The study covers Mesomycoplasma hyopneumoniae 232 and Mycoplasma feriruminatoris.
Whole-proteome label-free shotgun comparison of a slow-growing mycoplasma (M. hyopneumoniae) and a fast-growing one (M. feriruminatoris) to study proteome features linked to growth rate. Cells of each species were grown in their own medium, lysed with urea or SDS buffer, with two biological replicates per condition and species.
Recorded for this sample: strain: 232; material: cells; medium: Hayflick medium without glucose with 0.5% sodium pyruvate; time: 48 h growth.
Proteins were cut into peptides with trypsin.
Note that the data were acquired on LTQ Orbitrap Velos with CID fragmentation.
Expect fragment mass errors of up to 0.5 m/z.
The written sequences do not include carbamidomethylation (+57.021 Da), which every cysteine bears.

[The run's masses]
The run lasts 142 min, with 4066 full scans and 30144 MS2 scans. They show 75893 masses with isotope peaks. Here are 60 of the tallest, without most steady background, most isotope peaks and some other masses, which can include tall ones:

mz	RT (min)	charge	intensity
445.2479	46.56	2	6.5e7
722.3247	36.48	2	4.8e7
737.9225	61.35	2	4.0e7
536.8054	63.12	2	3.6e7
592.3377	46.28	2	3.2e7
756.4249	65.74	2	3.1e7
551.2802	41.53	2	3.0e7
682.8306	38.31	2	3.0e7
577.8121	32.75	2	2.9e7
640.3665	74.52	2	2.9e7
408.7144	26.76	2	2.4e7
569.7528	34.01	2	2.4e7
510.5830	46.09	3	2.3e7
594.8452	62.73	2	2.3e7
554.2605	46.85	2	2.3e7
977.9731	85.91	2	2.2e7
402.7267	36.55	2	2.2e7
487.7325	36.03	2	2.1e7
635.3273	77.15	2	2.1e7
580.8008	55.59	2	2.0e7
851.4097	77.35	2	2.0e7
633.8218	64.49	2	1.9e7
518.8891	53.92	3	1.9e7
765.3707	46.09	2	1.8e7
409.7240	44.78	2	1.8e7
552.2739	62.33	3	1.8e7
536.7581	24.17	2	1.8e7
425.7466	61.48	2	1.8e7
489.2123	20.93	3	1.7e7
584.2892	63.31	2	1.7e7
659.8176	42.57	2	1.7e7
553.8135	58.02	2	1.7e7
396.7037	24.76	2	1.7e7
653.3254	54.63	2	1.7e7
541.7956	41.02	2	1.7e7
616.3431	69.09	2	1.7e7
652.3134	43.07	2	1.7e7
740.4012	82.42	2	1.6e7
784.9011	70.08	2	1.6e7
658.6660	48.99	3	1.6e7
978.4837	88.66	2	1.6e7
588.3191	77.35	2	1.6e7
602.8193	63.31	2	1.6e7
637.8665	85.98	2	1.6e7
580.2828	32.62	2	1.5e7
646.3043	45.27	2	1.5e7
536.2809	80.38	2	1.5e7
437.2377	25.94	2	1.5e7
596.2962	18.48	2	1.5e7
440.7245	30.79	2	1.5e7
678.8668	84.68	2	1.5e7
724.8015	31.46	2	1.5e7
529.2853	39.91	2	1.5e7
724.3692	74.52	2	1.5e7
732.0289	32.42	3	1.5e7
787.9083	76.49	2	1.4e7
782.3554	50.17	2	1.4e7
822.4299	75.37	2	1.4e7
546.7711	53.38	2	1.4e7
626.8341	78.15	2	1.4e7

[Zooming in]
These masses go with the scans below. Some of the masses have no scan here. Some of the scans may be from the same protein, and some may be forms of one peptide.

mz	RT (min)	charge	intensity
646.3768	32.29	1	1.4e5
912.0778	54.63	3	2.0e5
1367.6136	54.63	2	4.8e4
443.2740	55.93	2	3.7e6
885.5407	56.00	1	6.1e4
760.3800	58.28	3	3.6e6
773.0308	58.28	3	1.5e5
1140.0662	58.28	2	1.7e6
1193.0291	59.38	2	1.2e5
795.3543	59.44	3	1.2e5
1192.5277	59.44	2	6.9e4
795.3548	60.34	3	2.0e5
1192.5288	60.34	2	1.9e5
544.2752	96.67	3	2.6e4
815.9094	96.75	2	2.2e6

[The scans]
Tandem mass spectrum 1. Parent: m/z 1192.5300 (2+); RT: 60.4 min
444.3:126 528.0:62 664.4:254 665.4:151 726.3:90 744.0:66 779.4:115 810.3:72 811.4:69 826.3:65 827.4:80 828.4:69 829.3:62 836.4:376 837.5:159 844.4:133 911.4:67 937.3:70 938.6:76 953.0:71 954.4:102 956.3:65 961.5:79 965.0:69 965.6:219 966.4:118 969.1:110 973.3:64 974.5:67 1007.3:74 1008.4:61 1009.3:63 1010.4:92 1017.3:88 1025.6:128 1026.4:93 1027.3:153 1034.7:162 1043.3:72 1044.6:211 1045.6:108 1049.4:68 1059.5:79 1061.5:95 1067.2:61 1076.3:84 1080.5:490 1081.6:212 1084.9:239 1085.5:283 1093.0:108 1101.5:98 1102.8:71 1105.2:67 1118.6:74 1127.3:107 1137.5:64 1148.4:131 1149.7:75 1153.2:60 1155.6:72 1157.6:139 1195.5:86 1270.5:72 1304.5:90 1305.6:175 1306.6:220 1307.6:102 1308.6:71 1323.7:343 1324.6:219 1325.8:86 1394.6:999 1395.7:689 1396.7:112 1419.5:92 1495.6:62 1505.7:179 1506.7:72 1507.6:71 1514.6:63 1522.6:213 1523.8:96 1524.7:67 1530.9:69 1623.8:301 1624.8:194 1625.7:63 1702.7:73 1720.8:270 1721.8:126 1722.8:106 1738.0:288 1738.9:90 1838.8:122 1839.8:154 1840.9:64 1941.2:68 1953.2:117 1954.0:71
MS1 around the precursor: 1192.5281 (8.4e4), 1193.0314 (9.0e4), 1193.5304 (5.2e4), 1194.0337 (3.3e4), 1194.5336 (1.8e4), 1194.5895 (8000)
Candidates, best first:
1. NTTNNTN(deam)TQAQDDEGDGYLALK [0.50]
2. NTTNN(deam)TNTQAQDDEGDGYLALK [0.20]
3. NTTN(deam)NTNTQAQDDEGDGYLALK [0.15]
4. NTTNNTNTQ(deam)AQDDEGDGYLALK [0.05]
Source protein: PB1 domain-containing protein (mhp683, Q5ZZM4, Mesomycoplasma hyopneumoniae)
Marked peaks for the leading candidate: {"444.3": "y4+", "528.0": "b5-NH3+", "664.4": "y6+", "779.4": "y7+", "836.4": "y8+", "837.5": "y8+ isotope", "844.4": "b8-H2O+", "911.4": "y17-H2O++", "965.6": "y9+", "966.4": "y9+ isotope", "973.3": "b9-NH3+", "1025.6": "y19-H2O++", "1034.7": "y19++", "1043.3": "b10-H2O+", "1061.5": "b10+", "1080.5": "y10+", "1081.6": "y10+ isotope", "1195.5": "y11+", "1304.5": "b12+", "1305.6": "y12-H2O+", "1306.6": "y12-NH3+", "1307.6": "y12-NH3+ isotope", "1323.7": "y12+", "1324.6": "y12+ isotope", "1394.6": "y13+", "1395.7": "y13+ isotope", "1419.5": "b13+", "1505.7": "y14-NH3+", "1506.7": "y14-NH3+ isotope", "1522.6": "y14+", "1523.8": "y14+ isotope", "1623.8": "y15+", "1624.8": "y15+ isotope", "1702.7": "b16-H2O+", "1720.8": "y16-H2O+ or b16+", "1839.8": "y17+", "1840.9": "y17+ isotope"}

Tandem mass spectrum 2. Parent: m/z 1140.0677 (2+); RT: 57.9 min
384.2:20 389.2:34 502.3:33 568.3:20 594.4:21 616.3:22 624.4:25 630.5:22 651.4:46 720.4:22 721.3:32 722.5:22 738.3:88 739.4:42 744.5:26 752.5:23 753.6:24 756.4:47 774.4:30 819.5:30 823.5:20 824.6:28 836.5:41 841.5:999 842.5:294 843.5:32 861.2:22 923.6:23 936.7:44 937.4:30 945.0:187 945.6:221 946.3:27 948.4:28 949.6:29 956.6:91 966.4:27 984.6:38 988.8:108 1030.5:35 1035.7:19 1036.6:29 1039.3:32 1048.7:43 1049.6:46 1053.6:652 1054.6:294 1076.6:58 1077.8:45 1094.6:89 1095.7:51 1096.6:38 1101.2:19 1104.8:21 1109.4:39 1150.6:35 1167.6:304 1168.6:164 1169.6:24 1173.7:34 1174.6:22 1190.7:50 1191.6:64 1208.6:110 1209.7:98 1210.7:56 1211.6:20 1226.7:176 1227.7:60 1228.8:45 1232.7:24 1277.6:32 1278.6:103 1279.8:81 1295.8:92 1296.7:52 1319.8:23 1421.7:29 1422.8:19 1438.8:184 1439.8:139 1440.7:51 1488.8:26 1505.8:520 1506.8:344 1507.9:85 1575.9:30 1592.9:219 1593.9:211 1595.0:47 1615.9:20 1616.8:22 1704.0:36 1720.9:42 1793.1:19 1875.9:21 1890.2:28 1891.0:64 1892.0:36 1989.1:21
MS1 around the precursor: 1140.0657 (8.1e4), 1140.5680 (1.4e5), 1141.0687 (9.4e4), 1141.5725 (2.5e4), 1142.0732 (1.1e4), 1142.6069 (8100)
Candidates, best first:
1. TTTSPAQSPIQNPDPNQIDVR [0.99]
Source protein: PB1 domain-containing protein (mhp683, Q5ZZM4, Mesomycoplasma hyopneumoniae)
Marked peaks: {"389.2": "y3+", "502.3": "y4+", "630.5": "y5+", "744.5": "y6+", "753.6": "y13++", "756.4": "b8-H2O+", "774.4": "b8+", "823.5": "y7-H2O+", "841.5": "y7+", "842.5": "y7+ isotope", "861.2": "y15++", "945.0": "y17++", "956.6": "y8+", "984.6": "b10+", "988.8": "y18++", "1036.6": "y9-NH3+", "1053.6": "y9+", "1054.6": "y9+ isotope", "1094.6": "b11-H2O+", "1150.6": "y10-NH3+", "1167.6": "y10+", "1168.6": "y10+ isotope", "1208.6": "b12-H2O+", "1209.7": "b12-H2O+ isotope", "1226.7": "b12+", "1227.7": "b12+ isotope", "1277.6": "y11-H2O+", "1278.6": "y11-NH3+", "1279.8": "y11-NH3+ isotope", "1295.8": "y11+", "1296.7": "y11+ isotope", "1421.7": "b14-NH3+", "1422.8": "b14-NH3+ isotope", "1438.8": "b14+", "1439.8": "b14+ isotope", "1488.8": "y13-NH3+", "1505.8": "y13+", "1506.8": "y13+ isotope", "1575.9": "y14-NH3+", "1592.9": "y14+", "1593.9": "y14+ isotope", "1704.0": "y15-NH3+", "1720.9": "y15+", "1891.0": "b18+", "1892.0": "b18+ isotope"}

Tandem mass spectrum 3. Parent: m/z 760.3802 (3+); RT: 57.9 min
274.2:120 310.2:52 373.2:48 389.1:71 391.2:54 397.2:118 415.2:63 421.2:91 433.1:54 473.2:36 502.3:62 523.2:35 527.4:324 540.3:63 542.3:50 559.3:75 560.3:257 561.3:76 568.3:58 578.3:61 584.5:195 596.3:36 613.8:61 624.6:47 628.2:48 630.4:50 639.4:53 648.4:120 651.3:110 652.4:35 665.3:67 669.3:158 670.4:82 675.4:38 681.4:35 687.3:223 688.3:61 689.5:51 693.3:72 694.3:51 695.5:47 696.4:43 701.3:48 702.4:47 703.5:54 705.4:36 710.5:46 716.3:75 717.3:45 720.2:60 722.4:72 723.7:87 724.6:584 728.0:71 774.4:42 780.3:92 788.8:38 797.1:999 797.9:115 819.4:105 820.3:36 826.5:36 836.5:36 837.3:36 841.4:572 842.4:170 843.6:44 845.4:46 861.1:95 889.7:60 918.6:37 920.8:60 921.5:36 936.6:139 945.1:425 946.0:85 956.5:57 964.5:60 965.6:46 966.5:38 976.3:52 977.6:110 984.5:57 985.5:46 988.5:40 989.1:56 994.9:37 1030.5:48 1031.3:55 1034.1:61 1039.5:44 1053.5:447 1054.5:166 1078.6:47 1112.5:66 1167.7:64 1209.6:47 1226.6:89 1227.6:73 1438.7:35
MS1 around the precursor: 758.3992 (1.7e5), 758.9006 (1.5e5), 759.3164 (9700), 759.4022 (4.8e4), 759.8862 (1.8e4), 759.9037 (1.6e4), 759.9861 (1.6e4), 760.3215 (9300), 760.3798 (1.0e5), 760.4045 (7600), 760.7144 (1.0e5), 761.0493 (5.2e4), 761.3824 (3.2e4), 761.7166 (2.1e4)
Same neutral mass as scan 2, in a different charge state and at about the same time. The peaks in common include that scan's y4+, y5+, y7+, y8+, y9+, y15++, y17++ and y18++.
Candidates, best first:
1. TTTSPAQSPIQNPDPNQIDVR [0.99]
Source protein: PB1 domain-containing protein (mhp683, Q5ZZM4, Mesomycoplasma hyopneumoniae)
Marked peaks: {"274.2": "y2+", "389.1": "y3+", "391.2": "b4+", "421.2": "y7++", "502.3": "y4+", "527.4": "y9++", "559.3": "b6+", "584.5": "y10++", "613.8": "b12++", "630.4": "y5+", "648.4": "y11++", "669.3": "b7-H2O+", "670.4": "b7-H2O+ isotope", "687.3": "b7+", "688.3": "b7+ isotope", "774.4": "b8+", "797.1": "y14++", "841.4": "y7+", "842.4": "y7+ isotope", "861.1": "y15++", "945.1": "y17++", "956.5": "y8+", "984.5": "b10+", "988.5": "y18++", "1053.5": "y9+", "1054.5": "y9+ isotope", "1112.5": "b11+", "1226.6": "b12+", "1227.6": "b12+ isotope", "1438.7": "b14+"}

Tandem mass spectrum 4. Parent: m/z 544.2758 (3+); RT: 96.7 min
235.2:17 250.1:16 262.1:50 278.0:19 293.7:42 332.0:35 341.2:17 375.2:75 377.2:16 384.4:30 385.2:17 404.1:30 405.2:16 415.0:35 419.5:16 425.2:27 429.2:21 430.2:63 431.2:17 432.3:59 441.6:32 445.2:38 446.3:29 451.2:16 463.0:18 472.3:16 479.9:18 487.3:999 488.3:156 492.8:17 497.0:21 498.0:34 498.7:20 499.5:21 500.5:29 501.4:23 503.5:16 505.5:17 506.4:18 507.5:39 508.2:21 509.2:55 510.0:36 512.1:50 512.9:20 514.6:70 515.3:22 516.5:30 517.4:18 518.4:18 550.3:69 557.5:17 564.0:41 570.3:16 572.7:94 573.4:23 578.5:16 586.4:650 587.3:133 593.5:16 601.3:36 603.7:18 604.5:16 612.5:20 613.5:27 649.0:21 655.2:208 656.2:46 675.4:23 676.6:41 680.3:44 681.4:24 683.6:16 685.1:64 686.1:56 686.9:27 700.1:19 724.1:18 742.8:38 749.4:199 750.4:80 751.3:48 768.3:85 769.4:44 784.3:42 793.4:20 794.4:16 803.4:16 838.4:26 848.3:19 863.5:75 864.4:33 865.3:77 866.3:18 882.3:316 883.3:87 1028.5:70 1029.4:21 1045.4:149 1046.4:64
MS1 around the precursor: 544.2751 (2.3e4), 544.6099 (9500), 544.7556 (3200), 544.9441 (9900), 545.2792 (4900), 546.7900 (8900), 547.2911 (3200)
Candidates, best first:
1. FNYDDLNYVGGLLK [0.99]
Source protein: PB1 domain-containing protein (mhp683, Q5ZZM4, Mesomycoplasma hyopneumoniae)
Marked peaks: {"262.1": "b2+", "375.2": "y7++", "425.2": "b3+", "430.2": "y4+", "431.2": "y4+ isotope", "432.3": "y8++", "487.3": "y5+", "488.3": "y5+ isotope", "572.7": "b9++", "586.4": "y6+", "587.3": "y6+ isotope", "655.2": "b5+", "656.2": "b5+ isotope", "749.4": "y7+", "750.4": "y7+ isotope", "768.3": "b6+", "769.4": "b6+ isotope", "863.5": "y8+", "864.4": "y8+ isotope", "882.3": "b7+", "883.3": "b7+ isotope", "1045.4": "b8+", "1046.4": "b8+ isotope"}

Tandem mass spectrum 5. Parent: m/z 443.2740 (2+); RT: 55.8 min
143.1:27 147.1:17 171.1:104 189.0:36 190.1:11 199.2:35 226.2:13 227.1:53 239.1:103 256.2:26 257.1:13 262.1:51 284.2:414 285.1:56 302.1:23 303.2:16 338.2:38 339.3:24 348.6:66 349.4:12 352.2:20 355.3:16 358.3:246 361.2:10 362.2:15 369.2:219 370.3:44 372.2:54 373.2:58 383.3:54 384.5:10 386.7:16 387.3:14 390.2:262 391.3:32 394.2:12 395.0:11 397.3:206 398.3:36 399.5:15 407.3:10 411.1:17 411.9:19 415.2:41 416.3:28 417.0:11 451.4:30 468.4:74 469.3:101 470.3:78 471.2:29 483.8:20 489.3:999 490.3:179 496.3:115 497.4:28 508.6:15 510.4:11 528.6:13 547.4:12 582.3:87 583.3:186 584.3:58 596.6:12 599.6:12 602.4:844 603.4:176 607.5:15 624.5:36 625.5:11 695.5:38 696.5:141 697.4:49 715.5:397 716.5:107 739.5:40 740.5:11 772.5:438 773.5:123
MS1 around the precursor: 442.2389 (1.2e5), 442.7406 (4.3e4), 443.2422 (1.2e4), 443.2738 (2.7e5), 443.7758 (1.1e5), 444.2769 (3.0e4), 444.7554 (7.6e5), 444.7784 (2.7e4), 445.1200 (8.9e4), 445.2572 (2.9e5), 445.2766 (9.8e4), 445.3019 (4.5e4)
Candidates, best first:
1. LGLLVQDK [0.99]
Source protein: PB1 domain-containing protein (mhp683, Q5ZZM4, Mesomycoplasma hyopneumoniae)
Marked peaks: {"143.1": "a2+", "171.1": "b2+", "256.2": "a3+", "262.1": "y2+", "284.2": "b3+", "358.3": "y6++", "369.2": "a4+", "372.2": "y3-H2O+", "373.2": "y3-NH3+", "390.2": "y3+", "391.3": "y3+ isotope", "397.3": "b4+", "398.3": "b4+ isotope", "489.3": "y4+", "490.3": "y4+ isotope", "496.3": "b5+", "497.4": "b5+ isotope", "602.4": "y5+", "603.4": "y5+ isotope", "624.5": "b6+", "625.5": "b6+ isotope", "715.5": "y6+", "716.5": "y6+ isotope", "739.5": "b7+", "740.5": "b7+ isotope", "772.5": "y7+", "773.5": "y7+ isotope"}

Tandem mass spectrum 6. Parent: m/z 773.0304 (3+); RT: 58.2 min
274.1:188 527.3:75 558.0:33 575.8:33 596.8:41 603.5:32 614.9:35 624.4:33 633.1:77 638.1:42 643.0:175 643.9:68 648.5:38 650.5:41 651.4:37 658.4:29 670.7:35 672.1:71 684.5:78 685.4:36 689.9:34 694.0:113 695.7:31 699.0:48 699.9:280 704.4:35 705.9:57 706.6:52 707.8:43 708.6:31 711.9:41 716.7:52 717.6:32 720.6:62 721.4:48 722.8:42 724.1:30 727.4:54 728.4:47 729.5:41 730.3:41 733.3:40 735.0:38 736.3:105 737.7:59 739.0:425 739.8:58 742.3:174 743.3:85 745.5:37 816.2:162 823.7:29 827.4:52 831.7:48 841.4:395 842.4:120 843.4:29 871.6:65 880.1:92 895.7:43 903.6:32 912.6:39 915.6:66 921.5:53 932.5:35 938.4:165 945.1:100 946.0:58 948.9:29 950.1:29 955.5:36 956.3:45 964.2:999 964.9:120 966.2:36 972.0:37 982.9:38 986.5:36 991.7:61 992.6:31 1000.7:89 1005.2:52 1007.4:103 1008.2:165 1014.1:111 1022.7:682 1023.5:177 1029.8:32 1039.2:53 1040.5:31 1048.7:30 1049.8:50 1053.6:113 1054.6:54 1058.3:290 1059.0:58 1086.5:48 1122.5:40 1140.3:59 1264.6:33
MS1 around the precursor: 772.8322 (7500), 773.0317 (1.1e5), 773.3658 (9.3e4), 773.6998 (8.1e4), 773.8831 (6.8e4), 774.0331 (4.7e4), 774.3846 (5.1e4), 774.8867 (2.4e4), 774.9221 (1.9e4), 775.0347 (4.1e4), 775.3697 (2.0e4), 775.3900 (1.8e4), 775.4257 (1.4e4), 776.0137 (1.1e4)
Candidates, best first: unassigned

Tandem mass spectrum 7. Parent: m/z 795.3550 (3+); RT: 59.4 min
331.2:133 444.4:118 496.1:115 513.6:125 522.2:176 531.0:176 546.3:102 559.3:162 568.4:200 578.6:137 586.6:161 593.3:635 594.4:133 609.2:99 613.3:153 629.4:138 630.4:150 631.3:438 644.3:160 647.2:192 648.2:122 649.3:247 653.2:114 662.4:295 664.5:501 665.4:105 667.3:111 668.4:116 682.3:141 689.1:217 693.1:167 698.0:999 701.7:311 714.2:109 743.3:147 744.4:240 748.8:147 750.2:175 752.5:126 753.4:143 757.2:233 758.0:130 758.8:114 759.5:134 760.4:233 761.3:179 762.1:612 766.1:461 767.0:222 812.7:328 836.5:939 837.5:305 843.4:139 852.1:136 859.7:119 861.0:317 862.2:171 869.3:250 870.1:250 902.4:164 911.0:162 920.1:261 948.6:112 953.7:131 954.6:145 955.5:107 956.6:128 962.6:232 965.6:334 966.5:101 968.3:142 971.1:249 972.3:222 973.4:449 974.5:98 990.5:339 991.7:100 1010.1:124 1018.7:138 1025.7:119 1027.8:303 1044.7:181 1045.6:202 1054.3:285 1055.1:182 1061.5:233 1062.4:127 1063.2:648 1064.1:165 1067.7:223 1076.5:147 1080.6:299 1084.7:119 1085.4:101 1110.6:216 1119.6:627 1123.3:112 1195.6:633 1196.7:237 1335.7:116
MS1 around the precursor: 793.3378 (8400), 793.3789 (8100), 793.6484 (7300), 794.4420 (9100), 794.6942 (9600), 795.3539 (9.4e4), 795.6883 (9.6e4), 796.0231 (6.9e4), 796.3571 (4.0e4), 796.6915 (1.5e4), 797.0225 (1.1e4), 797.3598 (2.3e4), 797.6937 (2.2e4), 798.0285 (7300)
Candidates, best first:
1. N(deam)TTNNTNTQAQDDEGDGYLALK [0.50]
2. NTTN(deam)NTNTQAQDDEGDGYLALK [0.25]
3. NTTNN(deam)TNTQAQDDEGDGYLALK [0.25]
Source protein: PB1 domain-containing protein (mhp683, Q5ZZM4, Mesomycoplasma hyopneumoniae)
Marked peaks for the leading candidate: {"331.2": "y3+", "444.4": "y4+", "546.3": "b5+", "647.2": "b6+", "662.4": "y12++", "664.5": "y6+", "665.4": "y6+ isotope", "698.0": "y13++", "743.3": "b7-H2O+", "744.4": "b7-NH3+", "762.1": "y14++", "766.1": "b14-H2O++", "812.7": "y15++", "836.5": "y8+", "837.5": "y8+ isotope", "861.0": "b16++", "920.1": "y17++", "965.6": "y9+", "966.5": "y9+ isotope", "971.1": "b18++", "973.4": "b9-NH3+", "974.5": "b9-NH3+ isotope", "990.5": "b9+", "991.7": "b9+ isotope", "1027.8": "b19++", "1061.5": "b10+", "1062.4": "b10+ isotope", "1063.2": "b20++", "1080.6": "y10+", "1084.7": "y20++", "1119.6": "b21++", "1195.6": "y11+", "1196.7": "y11+ isotope"}

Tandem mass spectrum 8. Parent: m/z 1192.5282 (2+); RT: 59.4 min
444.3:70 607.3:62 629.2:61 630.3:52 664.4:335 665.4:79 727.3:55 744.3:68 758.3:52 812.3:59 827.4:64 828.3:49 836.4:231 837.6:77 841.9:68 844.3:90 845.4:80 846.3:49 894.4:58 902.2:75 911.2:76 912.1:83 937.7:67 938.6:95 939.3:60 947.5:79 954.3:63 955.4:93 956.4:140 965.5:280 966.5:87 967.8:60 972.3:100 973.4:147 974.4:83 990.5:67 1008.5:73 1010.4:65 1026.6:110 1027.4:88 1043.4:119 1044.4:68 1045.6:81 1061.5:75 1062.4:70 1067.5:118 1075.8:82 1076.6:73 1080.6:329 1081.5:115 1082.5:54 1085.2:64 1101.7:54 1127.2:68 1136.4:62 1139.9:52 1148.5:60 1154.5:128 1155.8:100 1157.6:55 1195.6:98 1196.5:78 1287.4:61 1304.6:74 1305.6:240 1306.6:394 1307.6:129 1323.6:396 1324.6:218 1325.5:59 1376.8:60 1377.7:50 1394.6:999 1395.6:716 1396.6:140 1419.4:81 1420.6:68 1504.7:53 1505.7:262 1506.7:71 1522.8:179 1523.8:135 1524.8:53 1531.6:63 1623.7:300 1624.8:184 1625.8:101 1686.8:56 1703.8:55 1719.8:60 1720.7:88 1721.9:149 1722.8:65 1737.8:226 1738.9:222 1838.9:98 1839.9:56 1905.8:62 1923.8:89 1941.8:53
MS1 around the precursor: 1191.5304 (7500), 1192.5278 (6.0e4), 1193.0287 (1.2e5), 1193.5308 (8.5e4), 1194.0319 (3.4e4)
Candidates, best first:
1. NTTN(deam)NTNTQAQDDEGDGYLALK [0.60]
2. NTTNN(deam)TNTQAQDDEGDGYLALK [0.25]
Source protein: PB1 domain-containing protein (mhp683, Q5ZZM4, Mesomycoplasma hyopneumoniae)
Marked peaks for the leading candidate: {"444.3": "y4+", "607.3": "y5+", "629.2": "b6-H2O+", "664.4": "y6+", "665.4": "y6+ isotope", "744.3": "b7-NH3+", "836.4": "y8+", "837.6": "y8+ isotope", "844.3": "b8-H2O+", "947.5": "y9-H2O+", "965.5": "y9+", "966.5": "y9+ isotope", "972.3": "b9-H2O+", "973.4": "b9-NH3+", "974.4": "b9-NH3+ isotope", "990.5": "b9+", "1043.4": "b10-H2O+", "1061.5": "b10+", "1080.6": "y10+", "1081.5": "y10+ isotope", "1195.6": "y11+", "1196.5": "y11+ isotope", "1287.4": "b12-NH3+", "1304.6": "b12+", "1305.6": "y12-H2O+", "1306.6": "y12-NH3+", "1307.6": "y12-NH3+ isotope", "1323.6": "y12+", "1324.6": "y12+ isotope", "1394.6": "y13+", "1395.6": "y13+ isotope", "1419.4": "b13+", "1420.6": "b13+ isotope", "1504.7": "y14-H2O+", "1505.7": "y14-NH3+", "1506.7": "y14-NH3+ isotope", "1522.8": "y14+", "1523.8": "y14+ isotope", "1531.6": "b14-NH3+", "1623.7": "y15+", "1624.8": "y15+ isotope", "1719.8": "y16-H2O+", "1720.7": "b16+", "1737.8": "y16+", "1738.9": "y16+ isotope", "1838.9": "y17+", "1839.9": "y17+ isotope"}

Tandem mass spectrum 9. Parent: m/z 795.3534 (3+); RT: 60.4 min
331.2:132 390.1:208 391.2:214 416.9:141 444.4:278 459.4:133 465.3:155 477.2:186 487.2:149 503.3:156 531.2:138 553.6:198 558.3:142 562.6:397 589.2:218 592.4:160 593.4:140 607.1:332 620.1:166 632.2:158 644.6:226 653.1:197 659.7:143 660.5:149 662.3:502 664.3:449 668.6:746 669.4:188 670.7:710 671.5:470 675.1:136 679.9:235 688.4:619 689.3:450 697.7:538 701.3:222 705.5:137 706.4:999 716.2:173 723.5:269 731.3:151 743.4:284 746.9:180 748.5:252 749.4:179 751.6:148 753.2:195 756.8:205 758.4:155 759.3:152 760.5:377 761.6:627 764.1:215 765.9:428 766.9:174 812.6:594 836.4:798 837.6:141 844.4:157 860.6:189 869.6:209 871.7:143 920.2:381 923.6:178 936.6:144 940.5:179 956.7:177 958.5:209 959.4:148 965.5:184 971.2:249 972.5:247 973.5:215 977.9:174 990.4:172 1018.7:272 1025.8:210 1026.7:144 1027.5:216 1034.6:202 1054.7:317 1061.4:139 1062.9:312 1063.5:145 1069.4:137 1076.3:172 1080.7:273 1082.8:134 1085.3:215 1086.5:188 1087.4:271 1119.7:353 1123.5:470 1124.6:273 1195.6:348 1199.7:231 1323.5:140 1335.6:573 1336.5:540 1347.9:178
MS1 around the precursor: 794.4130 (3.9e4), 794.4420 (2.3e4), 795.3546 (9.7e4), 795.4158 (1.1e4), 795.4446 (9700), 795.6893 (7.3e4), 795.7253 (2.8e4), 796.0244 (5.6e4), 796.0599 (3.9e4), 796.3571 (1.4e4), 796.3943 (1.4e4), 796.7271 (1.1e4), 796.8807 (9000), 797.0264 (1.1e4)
Candidates, best first:
1. NTTNNTN(deam)TQAQDDEGDGYLALK [0.50]
2. NTTNN(deam)TNTQAQDDEGDGYLALK [0.15]
3. NTTN(deam)NTNTQAQDDEGDGYLALK [0.10]
4. N(deam)TTNNTNTQAQDDEGDGYLALK [0.10]
Source protein: PB1 domain-containing protein (mhp683, Q5ZZM4, Mesomycoplasma hyopneumoniae)
Marked peaks for the leading candidate: {"331.2": "y3+", "444.4": "y4+", "607.1": "y5+", "662.3": "y12++", "664.3": "y6+", "697.7": "y13++", "765.9": "b14-H2O++", "812.6": "y15++", "836.4": "y8+", "837.6": "y8+ isotope", "844.4": "b8-H2O+", "920.2": "y17++", "965.5": "y9+", "972.5": "b9-H2O+", "990.4": "b9+", "1027.5": "b19++", "1034.6": "y19++", "1061.4": "b10+", "1062.9": "b20++", "1085.3": "y20++", "1119.7": "b21++", "1195.6": "y11+", "1323.5": "y12+"}

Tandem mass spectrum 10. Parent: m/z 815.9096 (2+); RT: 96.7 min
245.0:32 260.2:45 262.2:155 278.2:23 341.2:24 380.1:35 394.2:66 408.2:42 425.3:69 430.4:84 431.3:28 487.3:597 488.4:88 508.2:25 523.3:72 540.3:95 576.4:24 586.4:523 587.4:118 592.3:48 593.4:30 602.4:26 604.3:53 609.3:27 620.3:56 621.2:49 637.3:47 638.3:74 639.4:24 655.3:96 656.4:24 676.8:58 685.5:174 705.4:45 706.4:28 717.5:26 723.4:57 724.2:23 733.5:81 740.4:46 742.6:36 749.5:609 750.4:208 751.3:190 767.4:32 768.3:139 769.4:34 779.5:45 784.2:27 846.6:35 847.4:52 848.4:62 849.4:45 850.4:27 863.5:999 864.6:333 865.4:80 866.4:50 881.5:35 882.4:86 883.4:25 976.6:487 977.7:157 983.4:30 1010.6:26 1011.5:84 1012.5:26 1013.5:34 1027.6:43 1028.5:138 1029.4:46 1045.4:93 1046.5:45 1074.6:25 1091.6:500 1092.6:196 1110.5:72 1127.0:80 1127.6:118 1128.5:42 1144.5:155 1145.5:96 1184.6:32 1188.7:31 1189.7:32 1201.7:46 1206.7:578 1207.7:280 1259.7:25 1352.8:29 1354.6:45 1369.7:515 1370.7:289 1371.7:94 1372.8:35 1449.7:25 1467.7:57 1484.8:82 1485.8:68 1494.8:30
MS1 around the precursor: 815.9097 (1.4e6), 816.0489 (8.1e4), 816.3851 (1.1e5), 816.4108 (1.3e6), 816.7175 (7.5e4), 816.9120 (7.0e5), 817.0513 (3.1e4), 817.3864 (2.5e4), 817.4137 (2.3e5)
The same neutral mass as scan 4, at another charge and at about the same time. Recurring here: that scan's b6+, b7+, b8+, y4+, y5+, y6+, y7+ and y8+.
Candidates, best first:
1. FNYDDLNYVGGLLK [0.99]
Source protein: PB1 domain-containing protein (mhp683, Q5ZZM4, Mesomycoplasma hyopneumoniae)
Marked peaks: {"260.2": "y2+", "262.2": "b2+", "408.2": "b3-NH3+", "425.3": "b3+", "430.4": "y4+", "431.3": "y4+ isotope", "487.3": "y5+", "488.4": "y5+ isotope", "523.3": "b4-NH3+", "540.3": "b4+", "586.4": "y6+", "587.4": "y6+ isotope", "637.3": "b5-H2O+", "638.3": "b5-NH3+", "639.4": "b5-NH3+ isotope", "655.3": "b5+", "656.4": "b5+ isotope", "685.5": "y12++", "733.5": "y13-H2O++", "740.4": "a6+", "749.5": "y7+", "768.3": "b6+", "769.4": "b6+ isotope", "846.6": "y8-NH3+", "863.5": "y8+", "864.6": "y8+ isotope", "882.4": "b7+", "883.4": "b7+ isotope", "976.6": "y9+", "977.7": "y9+ isotope", "1028.5": "b8-NH3+", "1029.4": "b8-NH3+ isotope", "1045.4": "b8+", "1046.5": "b8+ isotope", "1074.6": "y10-NH3+", "1091.6": "y10+", "1092.6": "y10+ isotope", "1144.5": "b9+", "1145.5": "b9+ isotope", "1184.6": "b10-NH3+", "1188.7": "y11-H2O+", "1189.7": "y11-NH3+", "1206.7": "y11+", "1207.7": "y11+ isotope", "1352.8": "y12-NH3+", "1354.6": "b12-NH3+", "1369.7": "y12+", "1370.7": "y12+ isotope", "1467.7": "b13-NH3+", "1484.8": "b13+", "1485.8": "b13+ isotope"}

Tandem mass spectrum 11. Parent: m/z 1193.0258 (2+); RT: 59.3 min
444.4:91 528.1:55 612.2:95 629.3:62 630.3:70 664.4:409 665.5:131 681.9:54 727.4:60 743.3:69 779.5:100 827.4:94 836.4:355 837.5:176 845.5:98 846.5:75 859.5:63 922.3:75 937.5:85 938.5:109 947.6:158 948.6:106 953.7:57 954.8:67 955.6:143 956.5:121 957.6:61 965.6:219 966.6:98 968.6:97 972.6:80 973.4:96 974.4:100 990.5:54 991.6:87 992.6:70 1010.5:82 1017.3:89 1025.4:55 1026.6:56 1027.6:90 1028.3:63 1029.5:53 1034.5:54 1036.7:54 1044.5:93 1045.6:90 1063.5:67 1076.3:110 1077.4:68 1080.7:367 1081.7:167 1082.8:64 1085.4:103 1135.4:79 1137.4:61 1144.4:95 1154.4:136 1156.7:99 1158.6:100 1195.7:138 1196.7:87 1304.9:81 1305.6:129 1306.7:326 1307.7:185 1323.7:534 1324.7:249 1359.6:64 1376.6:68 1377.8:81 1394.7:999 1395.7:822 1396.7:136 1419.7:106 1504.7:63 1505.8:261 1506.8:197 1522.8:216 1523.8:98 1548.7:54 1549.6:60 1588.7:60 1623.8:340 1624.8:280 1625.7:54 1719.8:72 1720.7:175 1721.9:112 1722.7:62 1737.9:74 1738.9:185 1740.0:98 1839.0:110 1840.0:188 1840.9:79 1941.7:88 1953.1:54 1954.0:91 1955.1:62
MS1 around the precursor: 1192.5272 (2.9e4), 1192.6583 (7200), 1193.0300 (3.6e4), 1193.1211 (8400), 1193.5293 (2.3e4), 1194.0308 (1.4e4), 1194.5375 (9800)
Candidates, best first:
1. NTTNN(deam)TNTQAQDDEGDGYLALK as its M+1 isotope [0.70]
2. N(deam)TTNNTN(deam)TQAQDDEGDGYLALK [0.05]
Source protein: PB1 domain-containing protein (mhp683, Q5ZZM4, Mesomycoplasma hyopneumoniae), if the peptide is right
Marked peaks for the leading candidate: {"444.4": "y4+", "528.1": "b5-H2O+", "629.3": "b6-H2O+", "630.3": "b6-NH3+", "664.4": "y6+", "665.5": "y6+ isotope", "743.3": "b7-H2O+", "779.5": "y7+", "836.4": "y8+", "837.5": "y8+ isotope", "947.6": "y9-H2O+", "948.6": "y9-H2O+ isotope", "965.6": "y9+", "966.6": "y9+ isotope", "968.6": "y18-H2O++", "972.6": "b9-H2O+", "973.4": "b9-NH3+", "990.5": "b9+", "1034.5": "y19++", "1044.5": "b10-NH3+", "1063.5": "y10-NH3+", "1080.7": "y10+", "1081.7": "y10+ isotope", "1195.7": "y11+", "1196.7": "y11+ isotope", "1305.6": "y12-H2O+", "1323.7": "y12+", "1324.7": "y12+ isotope", "1376.6": "y13-H2O+", "1394.7": "y13+", "1395.7": "y13+ isotope", "1419.7": "b13+", "1504.7": "y14-H2O+", "1522.8": "y14+", "1523.8": "y14+ isotope", "1548.7": "b14+", "1549.6": "b14+ isotope", "1588.7": "b15-NH3+", "1623.8": "y15+", "1624.8": "y15+ isotope", "1719.8": "y16-H2O+", "1720.7": "b16+", "1721.9": "b16+ isotope", "1737.9": "y16+", "1839.0": "y17+", "1954.0": "y18+", "1955.1": "y18+ isotope"}

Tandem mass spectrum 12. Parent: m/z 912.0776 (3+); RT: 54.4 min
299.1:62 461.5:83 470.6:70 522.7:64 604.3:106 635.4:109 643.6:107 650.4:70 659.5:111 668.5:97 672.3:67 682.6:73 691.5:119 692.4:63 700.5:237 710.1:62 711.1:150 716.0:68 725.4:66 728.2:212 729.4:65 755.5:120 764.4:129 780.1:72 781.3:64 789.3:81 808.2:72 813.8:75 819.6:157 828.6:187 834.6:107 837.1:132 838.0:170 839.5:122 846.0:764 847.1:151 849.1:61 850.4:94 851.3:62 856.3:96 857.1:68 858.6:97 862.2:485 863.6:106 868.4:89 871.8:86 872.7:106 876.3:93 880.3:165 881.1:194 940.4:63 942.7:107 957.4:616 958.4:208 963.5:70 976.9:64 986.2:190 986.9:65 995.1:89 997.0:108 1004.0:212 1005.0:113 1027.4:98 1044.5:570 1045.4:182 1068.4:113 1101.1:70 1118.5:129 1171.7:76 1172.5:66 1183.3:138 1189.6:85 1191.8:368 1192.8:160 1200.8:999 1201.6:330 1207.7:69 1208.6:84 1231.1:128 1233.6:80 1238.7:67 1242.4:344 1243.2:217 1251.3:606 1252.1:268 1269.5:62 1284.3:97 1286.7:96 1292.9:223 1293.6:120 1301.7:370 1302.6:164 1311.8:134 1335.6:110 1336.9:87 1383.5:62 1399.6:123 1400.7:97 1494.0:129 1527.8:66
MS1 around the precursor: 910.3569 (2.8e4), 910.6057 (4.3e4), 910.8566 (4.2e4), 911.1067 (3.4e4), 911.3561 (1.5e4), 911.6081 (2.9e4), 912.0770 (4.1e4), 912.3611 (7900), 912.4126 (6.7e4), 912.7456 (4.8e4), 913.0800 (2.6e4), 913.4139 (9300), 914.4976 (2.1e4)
Candidates, best first:
1. LENENQSDNNQIQYSPSTHSLTTN [0.99]
Source protein: PB1 domain-containing protein (mhp683, Q5ZZM4, Mesomycoplasma hyopneumoniae)
Marked peaks: {"604.3": "y11++", "668.5": "y12++", "672.3": "y6+", "691.5": "b12-H2O++", "700.5": "b12++", "710.1": "b6-H2O+", "728.2": "b6+", "729.4": "b6+ isotope", "755.5": "b13-H2O++ or y7-H2O+", "764.4": "b13++", "789.3": "y14++", "837.1": "b14-H2O++ or y15-H2O++", "846.0": "y15++ or b14++", "880.3": "b15-H2O++", "940.4": "y9-NH3+", "957.4": "y9+", "958.4": "y9+ isotope", "1004.0": "y18++", "1027.4": "b9-NH3+ or y10-NH3+", "1044.5": "y10+", "1045.4": "y10+ isotope", "1068.4": "y19++", "1189.6": "y21++ or y11-H2O+", "1191.8": "b21-H2O++", "1200.8": "b21++", "1207.7": "y11+", "1251.3": "b22++", "1269.5": "b11-NH3+", "1286.7": "b11+", "1301.7": "b23++", "1335.6": "y12+", "1399.6": "b12+", "1400.7": "b12+ isotope", "1527.8": "b13+"}

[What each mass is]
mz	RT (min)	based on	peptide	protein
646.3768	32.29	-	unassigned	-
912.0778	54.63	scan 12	LENENQSDNNQIQYSPSTHSLTTN	mhp683
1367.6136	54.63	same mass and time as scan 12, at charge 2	LENENQSDNNQIQYSPSTHSLTTN	mhp683
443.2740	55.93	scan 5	LGLLVQDK	mhp683
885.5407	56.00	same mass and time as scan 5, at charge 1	LGLLVQDK	mhp683
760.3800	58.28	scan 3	TTTSPAQSPIQNPDPNQIDVR	mhp683
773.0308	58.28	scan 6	unassigned	-
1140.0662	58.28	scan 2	TTTSPAQSPIQNPDPNQIDVR	mhp683
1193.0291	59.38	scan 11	NTTNN(deam)TNTQAQDDEGDGYLALK as its M+1 isotope (uncertain)	mhp683, if the peptide is right
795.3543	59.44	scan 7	N(deam)TTNNTNTQAQDDEGDGYLALK (site uncertain)	mhp683
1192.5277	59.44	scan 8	NTTN(deam)NTNTQAQDDEGDGYLALK (site uncertain)	mhp683
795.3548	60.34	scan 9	NTTNNTN(deam)TQAQDDEGDGYLALK (site uncertain)	mhp683
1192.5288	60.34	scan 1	NTTNNTN(deam)TQAQDDEGDGYLALK (site uncertain)	mhp683
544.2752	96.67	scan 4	FNYDDLNYVGGLLK	mhp683
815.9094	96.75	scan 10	FNYDDLNYVGGLLK	mhp683

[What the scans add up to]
- Scans 1, 2, 3, 4, 5, 7, 8, 9, 10 and 12: 5 peptides of PB1 domain-containing protein (mhp683, Q5ZZM4, Mesomycoplasma hyopneumoniae). These scans cover residues 1023-1046, 1068-1096 and 1124-1159 of its 1194 residues. Scan 11 may belong here too.